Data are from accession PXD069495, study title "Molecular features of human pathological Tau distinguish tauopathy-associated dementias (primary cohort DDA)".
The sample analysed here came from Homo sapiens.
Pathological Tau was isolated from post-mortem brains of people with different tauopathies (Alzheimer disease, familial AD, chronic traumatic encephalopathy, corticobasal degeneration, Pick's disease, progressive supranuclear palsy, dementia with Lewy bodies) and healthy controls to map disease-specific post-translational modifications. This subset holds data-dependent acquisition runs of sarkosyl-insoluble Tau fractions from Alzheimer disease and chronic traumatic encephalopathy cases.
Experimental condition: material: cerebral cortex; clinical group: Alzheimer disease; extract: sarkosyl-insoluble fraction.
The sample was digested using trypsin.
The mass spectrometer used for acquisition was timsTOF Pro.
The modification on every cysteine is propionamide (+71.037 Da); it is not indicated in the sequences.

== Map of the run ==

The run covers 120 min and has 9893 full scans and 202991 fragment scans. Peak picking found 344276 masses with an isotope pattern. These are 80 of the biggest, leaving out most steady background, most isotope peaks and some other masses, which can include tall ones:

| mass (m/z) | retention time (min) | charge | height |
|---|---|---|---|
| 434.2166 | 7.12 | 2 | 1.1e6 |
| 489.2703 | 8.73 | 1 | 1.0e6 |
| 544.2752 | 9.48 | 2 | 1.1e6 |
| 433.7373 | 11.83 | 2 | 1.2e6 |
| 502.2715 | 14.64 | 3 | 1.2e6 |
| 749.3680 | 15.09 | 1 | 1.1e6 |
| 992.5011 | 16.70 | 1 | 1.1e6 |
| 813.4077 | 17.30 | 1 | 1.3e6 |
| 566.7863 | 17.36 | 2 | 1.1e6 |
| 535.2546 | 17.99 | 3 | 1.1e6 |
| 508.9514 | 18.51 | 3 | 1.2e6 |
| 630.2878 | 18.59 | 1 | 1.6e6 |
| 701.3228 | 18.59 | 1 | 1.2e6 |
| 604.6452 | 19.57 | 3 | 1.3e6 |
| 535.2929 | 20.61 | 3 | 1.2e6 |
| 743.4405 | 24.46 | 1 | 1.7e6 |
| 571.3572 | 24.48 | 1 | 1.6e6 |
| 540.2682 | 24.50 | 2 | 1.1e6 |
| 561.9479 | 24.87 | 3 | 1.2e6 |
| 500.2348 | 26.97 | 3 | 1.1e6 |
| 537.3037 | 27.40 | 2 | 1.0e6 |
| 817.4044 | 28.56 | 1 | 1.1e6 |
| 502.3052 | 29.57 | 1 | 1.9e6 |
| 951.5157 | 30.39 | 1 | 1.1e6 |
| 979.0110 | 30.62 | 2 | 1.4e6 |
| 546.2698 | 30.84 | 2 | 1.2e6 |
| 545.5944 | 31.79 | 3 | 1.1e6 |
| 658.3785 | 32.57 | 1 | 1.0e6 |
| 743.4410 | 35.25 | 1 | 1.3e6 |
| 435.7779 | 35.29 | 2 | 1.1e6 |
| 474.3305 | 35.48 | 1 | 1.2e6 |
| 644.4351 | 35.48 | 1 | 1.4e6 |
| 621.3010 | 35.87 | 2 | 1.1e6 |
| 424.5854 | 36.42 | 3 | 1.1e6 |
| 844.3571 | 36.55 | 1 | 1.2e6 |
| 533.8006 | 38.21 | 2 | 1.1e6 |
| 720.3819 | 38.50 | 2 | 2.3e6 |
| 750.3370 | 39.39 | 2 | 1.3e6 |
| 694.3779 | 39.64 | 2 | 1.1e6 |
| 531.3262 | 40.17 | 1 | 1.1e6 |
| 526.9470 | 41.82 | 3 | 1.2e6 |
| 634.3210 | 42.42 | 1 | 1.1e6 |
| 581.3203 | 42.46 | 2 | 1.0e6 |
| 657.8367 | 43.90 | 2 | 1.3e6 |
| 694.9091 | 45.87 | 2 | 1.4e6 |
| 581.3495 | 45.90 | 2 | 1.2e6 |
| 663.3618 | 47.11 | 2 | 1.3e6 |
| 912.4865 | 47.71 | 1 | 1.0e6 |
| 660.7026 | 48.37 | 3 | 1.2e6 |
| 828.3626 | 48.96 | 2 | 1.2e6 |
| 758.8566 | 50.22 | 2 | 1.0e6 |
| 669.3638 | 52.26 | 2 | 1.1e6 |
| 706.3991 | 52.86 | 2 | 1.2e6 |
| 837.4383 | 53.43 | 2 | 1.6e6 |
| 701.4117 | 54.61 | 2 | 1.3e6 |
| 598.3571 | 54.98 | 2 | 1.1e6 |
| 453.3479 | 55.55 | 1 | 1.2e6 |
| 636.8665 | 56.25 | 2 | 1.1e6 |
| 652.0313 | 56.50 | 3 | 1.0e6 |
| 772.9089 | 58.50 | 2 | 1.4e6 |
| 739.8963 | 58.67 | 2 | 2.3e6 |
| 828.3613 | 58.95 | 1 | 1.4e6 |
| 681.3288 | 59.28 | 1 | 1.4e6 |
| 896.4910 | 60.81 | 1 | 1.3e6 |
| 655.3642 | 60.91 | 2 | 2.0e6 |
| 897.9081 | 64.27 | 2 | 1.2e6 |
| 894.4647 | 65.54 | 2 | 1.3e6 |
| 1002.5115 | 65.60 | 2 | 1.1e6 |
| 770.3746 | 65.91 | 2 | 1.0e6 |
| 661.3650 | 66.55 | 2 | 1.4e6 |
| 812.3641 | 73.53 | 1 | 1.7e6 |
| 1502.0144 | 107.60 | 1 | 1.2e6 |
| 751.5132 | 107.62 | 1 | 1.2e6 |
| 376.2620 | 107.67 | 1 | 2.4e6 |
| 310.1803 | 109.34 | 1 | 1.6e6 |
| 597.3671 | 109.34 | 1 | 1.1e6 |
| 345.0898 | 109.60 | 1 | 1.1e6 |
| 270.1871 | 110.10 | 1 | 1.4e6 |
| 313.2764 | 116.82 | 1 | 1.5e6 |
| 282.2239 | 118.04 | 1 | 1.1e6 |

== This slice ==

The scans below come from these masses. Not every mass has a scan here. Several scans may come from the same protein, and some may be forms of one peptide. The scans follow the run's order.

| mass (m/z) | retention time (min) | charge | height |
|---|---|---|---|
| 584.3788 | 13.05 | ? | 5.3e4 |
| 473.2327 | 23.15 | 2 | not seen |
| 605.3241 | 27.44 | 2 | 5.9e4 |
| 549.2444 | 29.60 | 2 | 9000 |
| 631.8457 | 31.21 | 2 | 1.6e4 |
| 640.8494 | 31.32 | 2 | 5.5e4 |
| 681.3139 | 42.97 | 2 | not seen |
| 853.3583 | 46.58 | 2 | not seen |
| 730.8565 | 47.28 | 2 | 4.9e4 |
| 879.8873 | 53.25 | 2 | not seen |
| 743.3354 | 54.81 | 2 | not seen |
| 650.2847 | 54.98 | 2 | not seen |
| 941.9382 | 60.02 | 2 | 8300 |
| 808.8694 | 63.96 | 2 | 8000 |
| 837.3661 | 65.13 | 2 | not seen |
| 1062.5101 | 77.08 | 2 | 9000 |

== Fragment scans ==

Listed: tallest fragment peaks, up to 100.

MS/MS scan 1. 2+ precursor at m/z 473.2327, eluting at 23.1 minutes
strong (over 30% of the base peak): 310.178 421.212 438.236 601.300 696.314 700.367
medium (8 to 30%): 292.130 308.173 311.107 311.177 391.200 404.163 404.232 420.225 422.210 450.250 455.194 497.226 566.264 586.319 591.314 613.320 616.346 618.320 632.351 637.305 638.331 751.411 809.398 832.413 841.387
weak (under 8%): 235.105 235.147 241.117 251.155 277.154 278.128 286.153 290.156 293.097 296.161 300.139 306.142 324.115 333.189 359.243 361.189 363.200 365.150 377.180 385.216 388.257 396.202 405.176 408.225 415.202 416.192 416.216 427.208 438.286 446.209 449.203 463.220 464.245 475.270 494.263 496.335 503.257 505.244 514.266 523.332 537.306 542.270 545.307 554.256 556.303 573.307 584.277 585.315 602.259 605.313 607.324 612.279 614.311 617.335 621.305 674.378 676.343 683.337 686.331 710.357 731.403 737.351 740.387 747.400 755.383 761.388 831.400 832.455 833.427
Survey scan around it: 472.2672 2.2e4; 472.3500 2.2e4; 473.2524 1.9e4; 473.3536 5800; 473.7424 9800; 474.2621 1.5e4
Annotation: 310.178: y2 +YK, 438.236: y3 +Q, 601.300: y4 +Y, 700.367: y5 +V, 831.400: y6 +M, 420.225: y3-H2O, 421.212: y3-NH3, 584.277: y4-NH3, 683.337: y5-NH3, 391.200: internal VYQ, 455.194: internal YQY
Rank 1: NMVYQYK
How sure: confident, 99%
Alternatives: none
From: Proteasome subunit beta type-5 (PSMB5, P28074)

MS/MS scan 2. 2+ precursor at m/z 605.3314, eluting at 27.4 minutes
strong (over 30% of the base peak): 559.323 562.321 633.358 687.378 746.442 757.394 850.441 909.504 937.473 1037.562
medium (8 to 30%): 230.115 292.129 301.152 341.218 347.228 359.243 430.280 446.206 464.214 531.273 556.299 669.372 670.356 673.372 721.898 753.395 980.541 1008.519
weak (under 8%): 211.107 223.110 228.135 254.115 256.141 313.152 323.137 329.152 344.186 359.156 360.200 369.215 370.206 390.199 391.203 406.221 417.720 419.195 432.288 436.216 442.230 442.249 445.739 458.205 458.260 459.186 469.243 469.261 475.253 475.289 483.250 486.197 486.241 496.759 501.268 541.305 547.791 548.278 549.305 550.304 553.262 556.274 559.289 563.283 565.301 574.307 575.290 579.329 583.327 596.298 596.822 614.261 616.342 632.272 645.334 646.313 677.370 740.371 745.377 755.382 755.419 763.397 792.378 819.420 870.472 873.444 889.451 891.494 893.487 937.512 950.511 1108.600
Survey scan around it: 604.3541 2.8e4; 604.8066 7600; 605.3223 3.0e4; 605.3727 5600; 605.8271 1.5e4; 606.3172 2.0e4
Annotation: 347.228: y3 +TVK, 475.289: y4 +Q, 562.321: y5 +S, 633.358: y6 +A, 746.442: y7 +I, 909.504: y8 +Y, 980.541: y9 +A, 1037.562: y10 +G, 1108.600: y11 +A, 230.115: b3 +TAG, 301.152: b4 +A, 464.214: b5 +Y, 458.260: y4-NH3, 891.494: y8-H2O, 446.206: b5-H2O, 559.289: b6-H2O, 292.129: internal GAY
Rank 1: TAGAYIASQTVK
How sure: confident, 99%
Alternatives: none
From: Proteasome subunit beta type-5 (PSMB5, P28074)

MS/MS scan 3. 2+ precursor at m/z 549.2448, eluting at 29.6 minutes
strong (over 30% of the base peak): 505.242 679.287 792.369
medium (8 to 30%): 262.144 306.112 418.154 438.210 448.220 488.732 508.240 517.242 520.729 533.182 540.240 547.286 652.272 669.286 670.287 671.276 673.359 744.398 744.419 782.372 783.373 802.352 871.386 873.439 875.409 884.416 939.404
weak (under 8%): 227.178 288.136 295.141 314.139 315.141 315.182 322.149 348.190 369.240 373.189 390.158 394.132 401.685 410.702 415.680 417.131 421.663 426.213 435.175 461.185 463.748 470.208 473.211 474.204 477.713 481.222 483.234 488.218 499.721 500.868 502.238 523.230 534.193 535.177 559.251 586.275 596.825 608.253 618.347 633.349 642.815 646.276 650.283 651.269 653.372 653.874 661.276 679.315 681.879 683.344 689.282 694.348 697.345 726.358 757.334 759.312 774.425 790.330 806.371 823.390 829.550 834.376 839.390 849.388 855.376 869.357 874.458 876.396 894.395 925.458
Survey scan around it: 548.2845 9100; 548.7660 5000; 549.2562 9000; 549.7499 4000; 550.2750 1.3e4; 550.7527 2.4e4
Annotation: 448.220: y3 +WDK, 505.242: y4 +G, 679.287: y5 +C, 792.369: y6 +I, 939.404: y7 +M(+15.99), 470.208: y7 2+, 520.729: y8 2+ +T, 306.112: b3 +GTM(+15.99), 488.218: y4-NH3, 661.276: y5-H2O, 875.409: y7-CH4SO, 438.210: y7-CH4SO 2+, 488.732: y8-CH4SO 2+, 517.242: prec-CH4SO 2+, 540.240: prec-H2O 2+, 418.154: internal CGW, 435.175: internal M(+15.99)IC, 533.182: internal CGWD
Rank 1: GTM(+15.99)ICGWDK
How sure: confident, 99%
Alternatives: none
From: Proteasome subunit beta type-5 (PSMB5, P28074)

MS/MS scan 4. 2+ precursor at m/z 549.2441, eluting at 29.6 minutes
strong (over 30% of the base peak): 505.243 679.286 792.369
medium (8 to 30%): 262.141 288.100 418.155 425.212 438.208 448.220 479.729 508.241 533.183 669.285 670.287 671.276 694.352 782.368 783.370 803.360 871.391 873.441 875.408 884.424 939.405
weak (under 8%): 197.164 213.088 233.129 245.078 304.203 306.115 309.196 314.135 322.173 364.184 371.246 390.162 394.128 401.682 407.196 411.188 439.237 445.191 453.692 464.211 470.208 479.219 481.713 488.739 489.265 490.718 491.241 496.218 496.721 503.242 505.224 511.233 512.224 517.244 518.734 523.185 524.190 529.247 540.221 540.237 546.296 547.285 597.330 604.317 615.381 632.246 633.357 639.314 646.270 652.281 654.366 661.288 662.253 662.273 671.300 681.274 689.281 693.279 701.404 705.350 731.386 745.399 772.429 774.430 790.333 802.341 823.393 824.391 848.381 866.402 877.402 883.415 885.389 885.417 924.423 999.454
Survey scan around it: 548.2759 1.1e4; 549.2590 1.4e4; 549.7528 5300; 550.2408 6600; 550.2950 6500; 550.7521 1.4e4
Same precursor as scan 3 and at about the same time. Recurring here: that scan's b3, y3, y4, y5, y6, y7 and y7 2+.
Annotation: 262.141: y2 +DK, 448.220: y3 +W, 505.243: y4 +G, 679.286: y5 +C, 792.369: y6 +I, 939.405: y7 +M(+15.99), 470.208: y7 2+, 306.115: b3 +GTM(+15.99), 661.288: y5-H2O, 662.253: y5-NH3, 875.408: y7-CH4SO, 438.208: y7-CH4SO 2+, 512.224: y8-NH3 2+, 288.100: b3-H2O, 529.247: b5-CH4SO, 632.246: b6-H2O, 517.244: prec-CH4SO 2+, 540.237: prec-H2O 2+, 418.155: internal CGW, 533.183: internal CGWD
Rank 1: GTM(+15.99)ICGWDK
How sure: confident, 99%
Alternatives: none
From: Proteasome subunit beta type-5 (PSMB5, P28074)

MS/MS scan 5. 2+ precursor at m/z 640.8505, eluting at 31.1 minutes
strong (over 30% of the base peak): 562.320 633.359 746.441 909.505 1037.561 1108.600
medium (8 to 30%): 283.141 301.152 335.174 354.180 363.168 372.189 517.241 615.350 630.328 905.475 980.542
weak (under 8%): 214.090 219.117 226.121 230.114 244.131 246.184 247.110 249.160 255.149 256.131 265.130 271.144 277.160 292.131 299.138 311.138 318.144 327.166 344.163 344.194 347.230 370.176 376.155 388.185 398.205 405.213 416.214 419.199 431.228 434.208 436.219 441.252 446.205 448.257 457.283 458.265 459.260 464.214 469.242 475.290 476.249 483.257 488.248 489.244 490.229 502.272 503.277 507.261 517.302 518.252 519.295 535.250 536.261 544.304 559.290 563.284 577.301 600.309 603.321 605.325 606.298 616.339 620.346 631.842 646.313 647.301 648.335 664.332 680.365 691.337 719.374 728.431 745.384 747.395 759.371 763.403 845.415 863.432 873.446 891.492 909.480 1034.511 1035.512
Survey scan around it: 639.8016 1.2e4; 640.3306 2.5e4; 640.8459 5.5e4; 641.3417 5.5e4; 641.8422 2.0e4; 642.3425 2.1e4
Compared with scan 2, the neutral mass is about 71.04 Da heavier. The peaks in common include that scan's y4, y5, y6, y7, y8, y9, y10 and y11. Moved by the same mass: scan 2's b3 to 301.152 (b4 here), b4 to 372.189 (b5 here), b5 to 535.250 (b6 here).
Annotation: 246.184: y2 +VK, 347.230: y3 +T, 475.290: y4 +Q, 562.320: y5 +S, 633.359: y6 +A, 746.441: y7 +I, 909.505: y8 +Y, 980.542: y9 +A, 1037.561: y10 +G, 1108.600: y11 +A, 605.325: y12 2+ +T, 244.131: b3 +ATA, 301.152: b4 +G, 372.189: b5 +A, 535.250: b6 +Y, 648.335: b7 +I, 719.374: b8 +A, 1035.512: b11 +SQT, 457.283: y4-H2O, 458.265: y4-NH3, 544.304: y5-H2O, 615.350: y6-H2O, 616.339: y6-NH3, 728.431: y7-H2O, 891.492: y8-H2O, 226.121: b3-H2O, 283.141: b4-H2O, 354.180: b5-H2O, 517.241: b6-H2O, 630.328: b7-H2O, 344.194: a5, 620.346: a7, 631.842: prec-H2O 2+, 230.114: internal QT, 292.131: internal GAY, 363.168: internal AGAY, 388.185: internal ASQT, 405.213: internal GAYI, 416.214: internal SQTV
Rank 1: ATAGAYIASQTVK
How sure: confident, 99%
Alternatives: none
From: Proteasome subunit beta type-5 (PSMB5, P28074)

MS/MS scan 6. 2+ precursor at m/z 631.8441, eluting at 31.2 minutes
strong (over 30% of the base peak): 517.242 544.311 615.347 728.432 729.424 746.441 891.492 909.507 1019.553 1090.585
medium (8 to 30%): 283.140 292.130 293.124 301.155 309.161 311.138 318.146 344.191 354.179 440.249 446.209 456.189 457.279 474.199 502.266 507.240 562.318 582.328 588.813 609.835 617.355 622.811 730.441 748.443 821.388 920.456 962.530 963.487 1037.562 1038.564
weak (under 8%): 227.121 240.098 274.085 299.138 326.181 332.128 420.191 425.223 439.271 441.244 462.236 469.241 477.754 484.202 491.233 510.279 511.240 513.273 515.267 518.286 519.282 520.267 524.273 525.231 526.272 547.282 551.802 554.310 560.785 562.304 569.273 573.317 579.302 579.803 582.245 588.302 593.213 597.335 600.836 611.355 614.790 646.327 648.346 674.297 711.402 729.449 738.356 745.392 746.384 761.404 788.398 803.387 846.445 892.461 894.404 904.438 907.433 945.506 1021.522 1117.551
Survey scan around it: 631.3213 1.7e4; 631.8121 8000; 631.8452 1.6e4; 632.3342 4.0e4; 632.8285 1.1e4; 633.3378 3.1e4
Annotation: no assignments
Rank 1: unknown

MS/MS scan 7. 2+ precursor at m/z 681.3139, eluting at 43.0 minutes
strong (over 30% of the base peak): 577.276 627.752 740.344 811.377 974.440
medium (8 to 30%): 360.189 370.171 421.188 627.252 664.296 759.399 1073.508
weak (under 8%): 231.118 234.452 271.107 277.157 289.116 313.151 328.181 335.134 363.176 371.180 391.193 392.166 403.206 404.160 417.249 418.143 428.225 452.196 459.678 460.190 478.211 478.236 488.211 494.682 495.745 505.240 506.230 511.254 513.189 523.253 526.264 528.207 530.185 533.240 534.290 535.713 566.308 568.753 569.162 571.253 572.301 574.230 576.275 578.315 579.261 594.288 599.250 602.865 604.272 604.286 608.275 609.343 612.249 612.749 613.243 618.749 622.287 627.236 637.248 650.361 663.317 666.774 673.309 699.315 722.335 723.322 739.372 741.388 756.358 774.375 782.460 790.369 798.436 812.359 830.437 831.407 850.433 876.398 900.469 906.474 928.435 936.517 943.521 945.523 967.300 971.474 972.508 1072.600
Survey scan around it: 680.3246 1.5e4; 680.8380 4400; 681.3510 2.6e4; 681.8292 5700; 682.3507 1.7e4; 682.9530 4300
Annotation: 421.188: y3 +MDR, 577.276: y5 +GV, 740.344: y6 +Y, 811.377: y7 +A, 974.440: y8 +Y, 1073.508: y9 +V, 289.116: b4, 622.287: b7 +VYA, 404.160: y3-NH3, 722.335: y6-H2O, 723.322: y6-NH3, 271.107: b4-H2O, 370.171: b5-H2O, 533.240: b6-H2O, 604.272: b7-H2O, 594.288: a7, 231.118: internal VM
Rank 1: GSGSVYAYGVMDR
How sure: confident, 99%
Alternatives: none
From: Proteasome subunit beta type-5 (PSMB5, P28074)

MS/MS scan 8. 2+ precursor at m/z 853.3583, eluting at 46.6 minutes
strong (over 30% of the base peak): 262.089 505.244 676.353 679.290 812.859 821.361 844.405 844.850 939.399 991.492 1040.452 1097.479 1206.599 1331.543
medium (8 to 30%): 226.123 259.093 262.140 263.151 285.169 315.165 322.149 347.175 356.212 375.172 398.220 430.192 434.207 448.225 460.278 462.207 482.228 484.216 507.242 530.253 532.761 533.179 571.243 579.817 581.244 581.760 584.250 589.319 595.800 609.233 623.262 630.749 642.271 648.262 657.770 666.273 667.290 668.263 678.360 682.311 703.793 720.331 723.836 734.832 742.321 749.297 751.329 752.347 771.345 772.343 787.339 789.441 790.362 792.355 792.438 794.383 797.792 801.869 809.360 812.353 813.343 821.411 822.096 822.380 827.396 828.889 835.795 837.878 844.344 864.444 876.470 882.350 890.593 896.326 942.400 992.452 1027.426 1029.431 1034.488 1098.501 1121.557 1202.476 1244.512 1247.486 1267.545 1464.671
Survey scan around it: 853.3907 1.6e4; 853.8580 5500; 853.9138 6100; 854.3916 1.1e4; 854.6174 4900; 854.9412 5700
Relative to scan 3, the neutral mass is about 608.23 Da heavier. Shared peaks include that scan's y3, y4, y5 and y6.
Annotation: 262.140: y2 +DK, 448.225: y3 +W, 505.244: y4 +G, 679.290: y5 +C, 792.355: y6 +I, 1244.512: y10, 1331.543: y11 +S, 666.273: y11 2+, 751.329: y13 2+ +GL, 262.089: b3 +GM(+15.99)G, 375.172: b4 +L, 462.207: b5 +S, 1027.426: b10, 657.770: y11-NH3 2+, 742.321: y13-H2O 2+, 896.326: b9-H2O, 347.175: a4, 434.207: a5, 821.361: prec-CH4SO 2+, 844.344: prec-H2O 2+, 844.850: prec-NH3 2+, 533.179: internal CGWD
Rank 1: GM(+15.99)GLSM(+31.99)GTMICGWDK
How sure: tentative, 50%
Alternatives: GM(+15.99)GLSMGTM(+31.99)ICGWDK - doubtful, 35%
From: Proteasome subunit beta type-5 (PSMB5, P28074)

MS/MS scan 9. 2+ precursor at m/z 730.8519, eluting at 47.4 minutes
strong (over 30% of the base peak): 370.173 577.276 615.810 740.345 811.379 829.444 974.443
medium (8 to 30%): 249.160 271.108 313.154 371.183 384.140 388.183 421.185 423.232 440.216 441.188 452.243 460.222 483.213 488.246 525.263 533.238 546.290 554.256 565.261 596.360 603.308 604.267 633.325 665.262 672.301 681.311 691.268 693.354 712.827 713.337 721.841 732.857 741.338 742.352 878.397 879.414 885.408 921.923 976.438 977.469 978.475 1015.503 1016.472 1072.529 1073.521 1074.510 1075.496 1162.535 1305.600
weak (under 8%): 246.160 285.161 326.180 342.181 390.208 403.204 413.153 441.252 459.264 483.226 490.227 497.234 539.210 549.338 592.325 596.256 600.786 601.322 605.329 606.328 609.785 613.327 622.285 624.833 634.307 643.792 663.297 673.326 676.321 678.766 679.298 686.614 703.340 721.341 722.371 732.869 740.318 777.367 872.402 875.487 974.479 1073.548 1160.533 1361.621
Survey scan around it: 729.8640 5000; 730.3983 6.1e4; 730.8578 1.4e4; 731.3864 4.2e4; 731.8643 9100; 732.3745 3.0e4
Compared with scan 7, the neutral mass is about 99.08 Da heavier. Shared peaks include that scan's y3, y5, y6, y7, y8 and y9. Moved by the same mass: scan 7's b4 to 388.183 (b5 here).
Annotation: 421.185: y3 +MDR, 577.276: y5 +GV, 740.345: y6 +Y, 811.379: y7 +A, 974.443: y8 +Y, 1073.521: y9 +V, 1160.533: y10 +S, 1361.621: y13 +GSG, 681.311: y13 2+, 388.183: b5, 721.341: b8 +VYA, 643.792: y12-H2O 2+, 672.301: y13-H2O 2+, 370.173: b5-H2O, 703.340: b8-H2O, 693.354: a8, 721.841: prec-H2O 2+
Rank 1: VGSGSVYAYGVMDR
How sure: confident, 99%
Alternatives: none
From: Proteasome subunit beta type-5 (PSMB5, P28074)

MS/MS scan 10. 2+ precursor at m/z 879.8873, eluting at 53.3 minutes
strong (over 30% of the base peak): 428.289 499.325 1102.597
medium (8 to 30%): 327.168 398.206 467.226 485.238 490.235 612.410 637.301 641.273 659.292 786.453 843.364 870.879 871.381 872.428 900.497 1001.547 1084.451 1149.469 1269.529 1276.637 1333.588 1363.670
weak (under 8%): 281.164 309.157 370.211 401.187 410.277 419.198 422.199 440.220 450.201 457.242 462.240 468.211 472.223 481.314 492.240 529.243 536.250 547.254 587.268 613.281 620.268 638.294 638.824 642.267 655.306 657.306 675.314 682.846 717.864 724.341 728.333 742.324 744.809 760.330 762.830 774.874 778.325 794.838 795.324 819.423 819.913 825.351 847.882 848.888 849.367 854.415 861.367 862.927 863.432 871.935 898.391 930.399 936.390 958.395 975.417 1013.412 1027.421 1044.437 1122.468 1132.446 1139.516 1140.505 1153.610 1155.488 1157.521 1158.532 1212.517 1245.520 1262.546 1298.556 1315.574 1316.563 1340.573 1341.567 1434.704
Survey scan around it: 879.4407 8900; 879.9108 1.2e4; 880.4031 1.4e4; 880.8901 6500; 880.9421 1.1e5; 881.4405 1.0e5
Annotation: 637.301: y4, 724.341: y5 +S, 898.391: y6 +C, 1013.412: y7 +D, 1084.451: y8 +A, 1155.488: y9 +A, 1212.517: y10 +G, 1340.573: y12 +AG, 794.838: y14 2+ +TM(+15.99), 419.198: b4, 490.235: b5 +A, 547.254: b6 +G, 675.314: b8 +GA, 861.367: b10 +AD, 1122.468: b12 +CS, 1269.529: b13 +F, 762.830: y14-CH4SO 2+, 401.187: b4-H2O, 472.223: b5-H2O, 529.243: b6-H2O, 657.306: b8-H2O, 728.333: b9-H2O, 843.364: b10-H2O, 462.240: a5, 847.882: prec-CH4SO 2+, 870.879: prec-H2O 2+, 871.381: prec-NH3 2+, 1341.567: y12 M+1
Rank 1: LGTM(+15.99)AGGAADCSFWER
How sure: confident, 99%
Alternatives: none
From: Proteasome subunit beta type-5 (PSMB5, P28074)

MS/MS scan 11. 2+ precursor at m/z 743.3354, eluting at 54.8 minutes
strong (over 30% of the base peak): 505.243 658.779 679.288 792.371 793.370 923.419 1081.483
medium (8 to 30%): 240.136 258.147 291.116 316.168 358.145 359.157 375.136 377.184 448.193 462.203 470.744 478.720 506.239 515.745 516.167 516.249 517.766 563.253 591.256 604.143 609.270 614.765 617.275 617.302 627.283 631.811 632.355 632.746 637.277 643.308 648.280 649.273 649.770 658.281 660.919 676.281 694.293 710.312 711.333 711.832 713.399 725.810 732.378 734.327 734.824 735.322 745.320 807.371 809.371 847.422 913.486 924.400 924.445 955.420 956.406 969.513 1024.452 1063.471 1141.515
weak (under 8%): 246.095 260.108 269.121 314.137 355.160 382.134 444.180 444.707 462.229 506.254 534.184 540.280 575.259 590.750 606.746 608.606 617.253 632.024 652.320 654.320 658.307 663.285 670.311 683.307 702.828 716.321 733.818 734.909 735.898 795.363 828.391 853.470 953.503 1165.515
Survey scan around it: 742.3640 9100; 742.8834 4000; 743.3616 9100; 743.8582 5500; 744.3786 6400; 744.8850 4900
Relative to scan 3, the neutral mass is about 388.18 Da heavier. Recurring here: scan 3's y4, y5 and y6. Shifted by that mass: that scan's b3 to 694.293 (b7 here).
Annotation: 505.243: y4, 679.288: y5 +C, 792.371: y6 +I, 923.419: y7 +M, 1024.452: y8 +T, 1081.483: y9 +G, 614.765: y10 2+ +M(+15.99), 658.281: y11 2+ +S, 258.147: b3 +GLS, 462.203: b5 +M(+15.99)G, 563.253: b6 +T, 694.293: b7 +M, 807.371: b8 +I, 1063.471: y9-H2O, 649.273: y11-H2O 2+, 649.770: y11-NH3 2+, 240.136: b3-H2O, 676.281: b7-H2O, 711.333: prec-CH4SO 2+, 734.327: prec-H2O 2+, 734.824: prec-NH3 2+, 735.322: prec-NH3 2+ M+1
Rank 1: GLSM(+15.99)GTMICGWDK
How sure: confident, 99%
Alternatives: none
From: Proteasome subunit beta type-5 (PSMB5, P28074)

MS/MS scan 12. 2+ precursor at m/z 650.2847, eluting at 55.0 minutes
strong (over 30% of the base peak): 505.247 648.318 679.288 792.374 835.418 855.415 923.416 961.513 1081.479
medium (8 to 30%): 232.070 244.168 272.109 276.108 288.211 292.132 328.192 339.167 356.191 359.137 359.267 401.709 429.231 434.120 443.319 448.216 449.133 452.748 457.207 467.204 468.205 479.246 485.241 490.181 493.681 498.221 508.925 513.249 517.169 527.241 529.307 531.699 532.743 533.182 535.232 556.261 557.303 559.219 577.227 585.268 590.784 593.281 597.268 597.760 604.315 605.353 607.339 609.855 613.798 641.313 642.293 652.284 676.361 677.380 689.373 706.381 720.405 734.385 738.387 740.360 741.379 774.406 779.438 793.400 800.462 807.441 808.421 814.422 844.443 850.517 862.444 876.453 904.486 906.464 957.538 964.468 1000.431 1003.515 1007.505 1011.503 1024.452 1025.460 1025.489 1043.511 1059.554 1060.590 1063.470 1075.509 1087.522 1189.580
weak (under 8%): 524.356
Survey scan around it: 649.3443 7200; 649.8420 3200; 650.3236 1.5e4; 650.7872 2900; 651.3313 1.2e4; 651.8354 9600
Compared with scan 11, this peptide measures about 186.10 Da lighter. Shared peaks include that scan's y4, y5, y6, y7, y8 and y9.
Annotation: 448.216: y3 +WDK, 505.247: y4 +G, 679.288: y5 +C, 792.374: y6 +I, 923.416: y7 +M, 1024.452: y8 +T, 1081.479: y9 +G, 1063.470: y9-H2O, 597.760: y10-H2O 2+, 359.137: b4-H2O, 490.181: b5-H2O, 533.182: internal CGWD
Rank 1: SMGTMICGWDK
How sure: confident, 99%
Alternatives: none
From: Proteasome subunit beta type-5 (PSMB5, P28074)

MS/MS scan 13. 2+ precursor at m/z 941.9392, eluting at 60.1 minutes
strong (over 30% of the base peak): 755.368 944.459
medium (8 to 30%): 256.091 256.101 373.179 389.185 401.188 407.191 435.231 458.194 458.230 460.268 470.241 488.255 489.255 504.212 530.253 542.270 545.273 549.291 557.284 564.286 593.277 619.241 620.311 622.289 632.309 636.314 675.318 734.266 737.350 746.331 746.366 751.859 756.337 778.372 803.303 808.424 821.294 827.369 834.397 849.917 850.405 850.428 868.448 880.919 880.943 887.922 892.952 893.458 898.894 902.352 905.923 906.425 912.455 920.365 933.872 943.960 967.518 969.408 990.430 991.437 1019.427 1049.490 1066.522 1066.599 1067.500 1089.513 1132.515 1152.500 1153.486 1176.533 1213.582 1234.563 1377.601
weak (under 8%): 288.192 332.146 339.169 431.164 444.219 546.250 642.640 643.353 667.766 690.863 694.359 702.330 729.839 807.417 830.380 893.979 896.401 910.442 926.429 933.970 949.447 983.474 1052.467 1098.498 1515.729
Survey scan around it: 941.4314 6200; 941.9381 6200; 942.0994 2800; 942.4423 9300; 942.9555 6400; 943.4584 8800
Annotation: 593.277: y5, 756.337: y6 +Y, 827.369: y7 +A, 990.430: y8 +Y, 1089.513: y9 +V, 1176.533: y10 +S, 1377.601: y13 +GSG, 906.425: y17 2+, 407.191: b4, 926.429: y8-CH4SO, 729.839: y14-H2O 2+, 389.185: b4-H2O, 488.255: b5-H2O, 545.273: b6-H2O, 632.309: b7-H2O
Rank 1: ATFSVGSGSVYAYGVM(+15.99)DR
How sure: fairly confident, 90%
Alternatives: none
From: Proteasome subunit beta type-5 (PSMB5, P28074)

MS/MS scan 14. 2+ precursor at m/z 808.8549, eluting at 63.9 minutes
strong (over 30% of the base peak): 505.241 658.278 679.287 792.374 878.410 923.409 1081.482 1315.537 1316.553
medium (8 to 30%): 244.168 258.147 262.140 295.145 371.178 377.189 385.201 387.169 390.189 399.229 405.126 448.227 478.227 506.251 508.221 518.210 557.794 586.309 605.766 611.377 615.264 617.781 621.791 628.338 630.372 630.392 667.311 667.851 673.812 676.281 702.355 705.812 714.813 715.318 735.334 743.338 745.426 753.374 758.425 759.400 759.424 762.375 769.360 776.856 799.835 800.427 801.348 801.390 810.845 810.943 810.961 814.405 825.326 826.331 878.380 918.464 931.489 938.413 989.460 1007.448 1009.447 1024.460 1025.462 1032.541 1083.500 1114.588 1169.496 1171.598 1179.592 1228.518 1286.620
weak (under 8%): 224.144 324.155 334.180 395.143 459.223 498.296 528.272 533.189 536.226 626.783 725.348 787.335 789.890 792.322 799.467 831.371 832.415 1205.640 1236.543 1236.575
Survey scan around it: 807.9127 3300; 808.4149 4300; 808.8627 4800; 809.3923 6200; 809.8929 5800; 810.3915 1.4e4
Relative to scan 11, this peptide measures about 131.04 Da heavier. Shared peaks include that scan's y4, y5, y6, y7, y8, y9 and y11 2+. Shifted by that mass: scan 11's b7 to 825.326 (b8 here), b8 to 938.413 (b9 here).
Annotation: 262.140: y2 +DK, 448.227: y3 +W, 505.241: y4 +G, 679.287: y5 +C, 792.374: y6 +I, 923.409: y7 +M, 1024.460: y8 +T, 1081.482: y9 +G, 1228.518: y10 +M(+15.99), 1315.537: y11 +S, 658.278: y11 2+, 714.813: y12 2+ +L, 743.338: y13 2+ +G, 536.226: b5, 825.326: b8 +GTM, 938.413: b9 +I, 1169.496: b11 +CG, 1007.448: y8-NH3, 605.766: y10-H2O 2+, 705.812: y12-H2O 2+, 371.178: b4-H2O, 518.210: b5-H2O, 676.281: b7-H2O, 776.856: prec-CH4SO 2+, 799.835: prec-H2O 2+, 258.147: internal GLS, 715.318: y12 2+ M+1
Rank 1: MGLSM(+15.99)GTMICGWDK
How sure: confident, 99%
Alternatives: none
From: Proteasome subunit beta type-5 (PSMB5, P28074)

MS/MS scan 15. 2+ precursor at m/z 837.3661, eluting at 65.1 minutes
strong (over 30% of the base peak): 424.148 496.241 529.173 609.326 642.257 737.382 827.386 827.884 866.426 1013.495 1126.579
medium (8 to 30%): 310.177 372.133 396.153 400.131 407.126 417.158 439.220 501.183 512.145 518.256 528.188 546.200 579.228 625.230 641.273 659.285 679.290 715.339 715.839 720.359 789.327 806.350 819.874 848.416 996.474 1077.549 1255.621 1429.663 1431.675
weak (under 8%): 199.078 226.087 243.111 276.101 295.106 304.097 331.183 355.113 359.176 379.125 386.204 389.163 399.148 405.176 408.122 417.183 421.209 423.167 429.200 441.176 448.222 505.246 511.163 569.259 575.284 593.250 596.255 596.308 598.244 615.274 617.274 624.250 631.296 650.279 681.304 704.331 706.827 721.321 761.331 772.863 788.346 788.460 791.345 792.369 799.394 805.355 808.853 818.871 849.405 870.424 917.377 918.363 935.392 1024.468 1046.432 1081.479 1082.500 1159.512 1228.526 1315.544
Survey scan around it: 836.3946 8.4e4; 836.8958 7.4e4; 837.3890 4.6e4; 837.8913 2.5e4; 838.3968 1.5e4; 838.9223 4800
Against scan 14, this peptide measures about 57.02 Da heavier. Shared peaks include scan 14's y3, y4, y5, y6, y8, y9, y10 and y11. Moved by the same mass: scan 14's b5 to 593.250 (b6 here).
Annotation: 448.222: y3 +WDK, 505.246: y4 +G, 679.290: y5 +C, 792.369: y6 +I, 1024.468: y8 +TM, 1081.479: y9 +G, 1228.526: y10 +M(+15.99), 1315.544: y11 +S, 808.853: y14 2+ +MGL, 359.176: b4, 593.250: b6 +SM(+15.99), 650.279: b7 +G, 331.183: a4
Rank 1: GMGLSM(+15.99)GTMICGWDK
How sure: fairly confident, 90%
Alternatives: none
From: Proteasome subunit beta type-5 (PSMB5, P28074)
Likely interfering peptide: QNCELFEQLGEYK/2 at m/z 836.39, with 243.111: b2, 310.177: y2, 417.158: b3, 439.220: y3, 496.241: y4, 546.200: b4, 609.326: y5, 659.285: b5, 737.382: y6, 806.350: b6, 866.426: y7, 935.392: b7, 1013.495: y8, 1126.579: y9, 1255.621: y10

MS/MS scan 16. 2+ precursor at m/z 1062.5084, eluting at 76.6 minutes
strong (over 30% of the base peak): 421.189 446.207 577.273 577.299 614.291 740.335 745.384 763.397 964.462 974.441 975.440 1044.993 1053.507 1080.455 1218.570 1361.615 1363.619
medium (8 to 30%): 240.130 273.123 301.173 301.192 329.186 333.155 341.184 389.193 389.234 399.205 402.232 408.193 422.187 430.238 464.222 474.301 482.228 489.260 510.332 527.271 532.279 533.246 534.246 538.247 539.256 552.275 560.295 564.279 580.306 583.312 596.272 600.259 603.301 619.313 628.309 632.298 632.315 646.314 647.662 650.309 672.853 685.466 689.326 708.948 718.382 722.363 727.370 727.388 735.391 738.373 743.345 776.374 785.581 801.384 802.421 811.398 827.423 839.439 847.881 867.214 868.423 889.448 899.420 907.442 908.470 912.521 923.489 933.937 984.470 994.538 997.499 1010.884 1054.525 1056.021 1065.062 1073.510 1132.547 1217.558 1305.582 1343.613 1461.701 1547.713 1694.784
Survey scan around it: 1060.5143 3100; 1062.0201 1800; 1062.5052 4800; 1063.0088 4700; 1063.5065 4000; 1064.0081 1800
Against scan 9, this peptide measures about 663.31 Da heavier. Recurring here: that scan's y3, y5, y6, y8, y9 and y13.
Annotation: 421.189: y3 +MDR, 577.273: y5 +GV, 740.335: y6 +Y, 974.441: y8 +YA, 1073.510: y9 +V, 1217.558: y11 +GS, 1361.615: y13 +GS, 1694.784: y16 +FSV, 847.881: y16 2+, 933.937: y18 2+ +AT, 329.186: b4, 430.238: b5 +T, 577.299: b6 +F, 763.397: b8 +SV, 907.442: b10 +GS, 964.462: b11 +G, 1547.713: b16, 273.123: y2-NH3, 1343.613: y13-H2O, 240.130: b3-H2O, 646.314: b7-H2O, 745.384: b8-H2O, 802.421: b9-H2O, 889.448: b10-H2O, 1132.547: b13-H2O, 402.232: a5, 1053.507: prec-H2O 2+, 975.440: y8 M+1
Rank 1: ISGATFSVGSGSVYAYGVMDR
How sure: confident, 99%
Alternatives: none
From: Proteasome subunit beta type-5 (PSMB5, P28074)

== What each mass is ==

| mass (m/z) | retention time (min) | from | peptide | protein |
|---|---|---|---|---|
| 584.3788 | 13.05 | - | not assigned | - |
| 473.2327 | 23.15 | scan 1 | NMVYQYK | PSMB5 |
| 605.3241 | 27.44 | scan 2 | TAGAYIASQTVK | PSMB5 |
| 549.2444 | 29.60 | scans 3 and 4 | GTM(+15.99)ICGWDK | PSMB5 |
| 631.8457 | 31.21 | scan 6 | not assigned | - |
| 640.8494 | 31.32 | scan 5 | ATAGAYIASQTVK | PSMB5 |
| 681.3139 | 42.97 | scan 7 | GSGSVYAYGVMDR | PSMB5 |
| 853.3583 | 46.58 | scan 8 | GM(+15.99)GLSM(+31.99)GTMICGWDK (site uncertain) | PSMB5 |
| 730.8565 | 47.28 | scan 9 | VGSGSVYAYGVMDR | PSMB5 |
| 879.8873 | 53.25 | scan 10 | LGTM(+15.99)AGGAADCSFWER | PSMB5 |
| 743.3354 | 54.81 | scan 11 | GLSM(+15.99)GTMICGWDK | PSMB5 |
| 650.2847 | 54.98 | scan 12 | SMGTMICGWDK | PSMB5 |
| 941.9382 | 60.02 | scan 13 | ATFSVGSGSVYAYGVM(+15.99)DR | PSMB5 |
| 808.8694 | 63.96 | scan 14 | MGLSM(+15.99)GTMICGWDK | PSMB5 |
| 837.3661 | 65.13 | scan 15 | GMGLSM(+15.99)GTMICGWDK | PSMB5 |
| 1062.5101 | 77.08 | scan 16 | ISGATFSVGSGSVYAYGVMDR | PSMB5 |

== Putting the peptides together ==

- Scans 1, 2, 3, 4, 5, 7, 8, 9, 10, 11, 12, 13, 14, 15 and 16: 13 peptides of Proteasome subunit beta type-5 (PSMB5, P28074). These scans cover residues 79-91, 101-116, 144-165 and 180-200 of its 263 residues.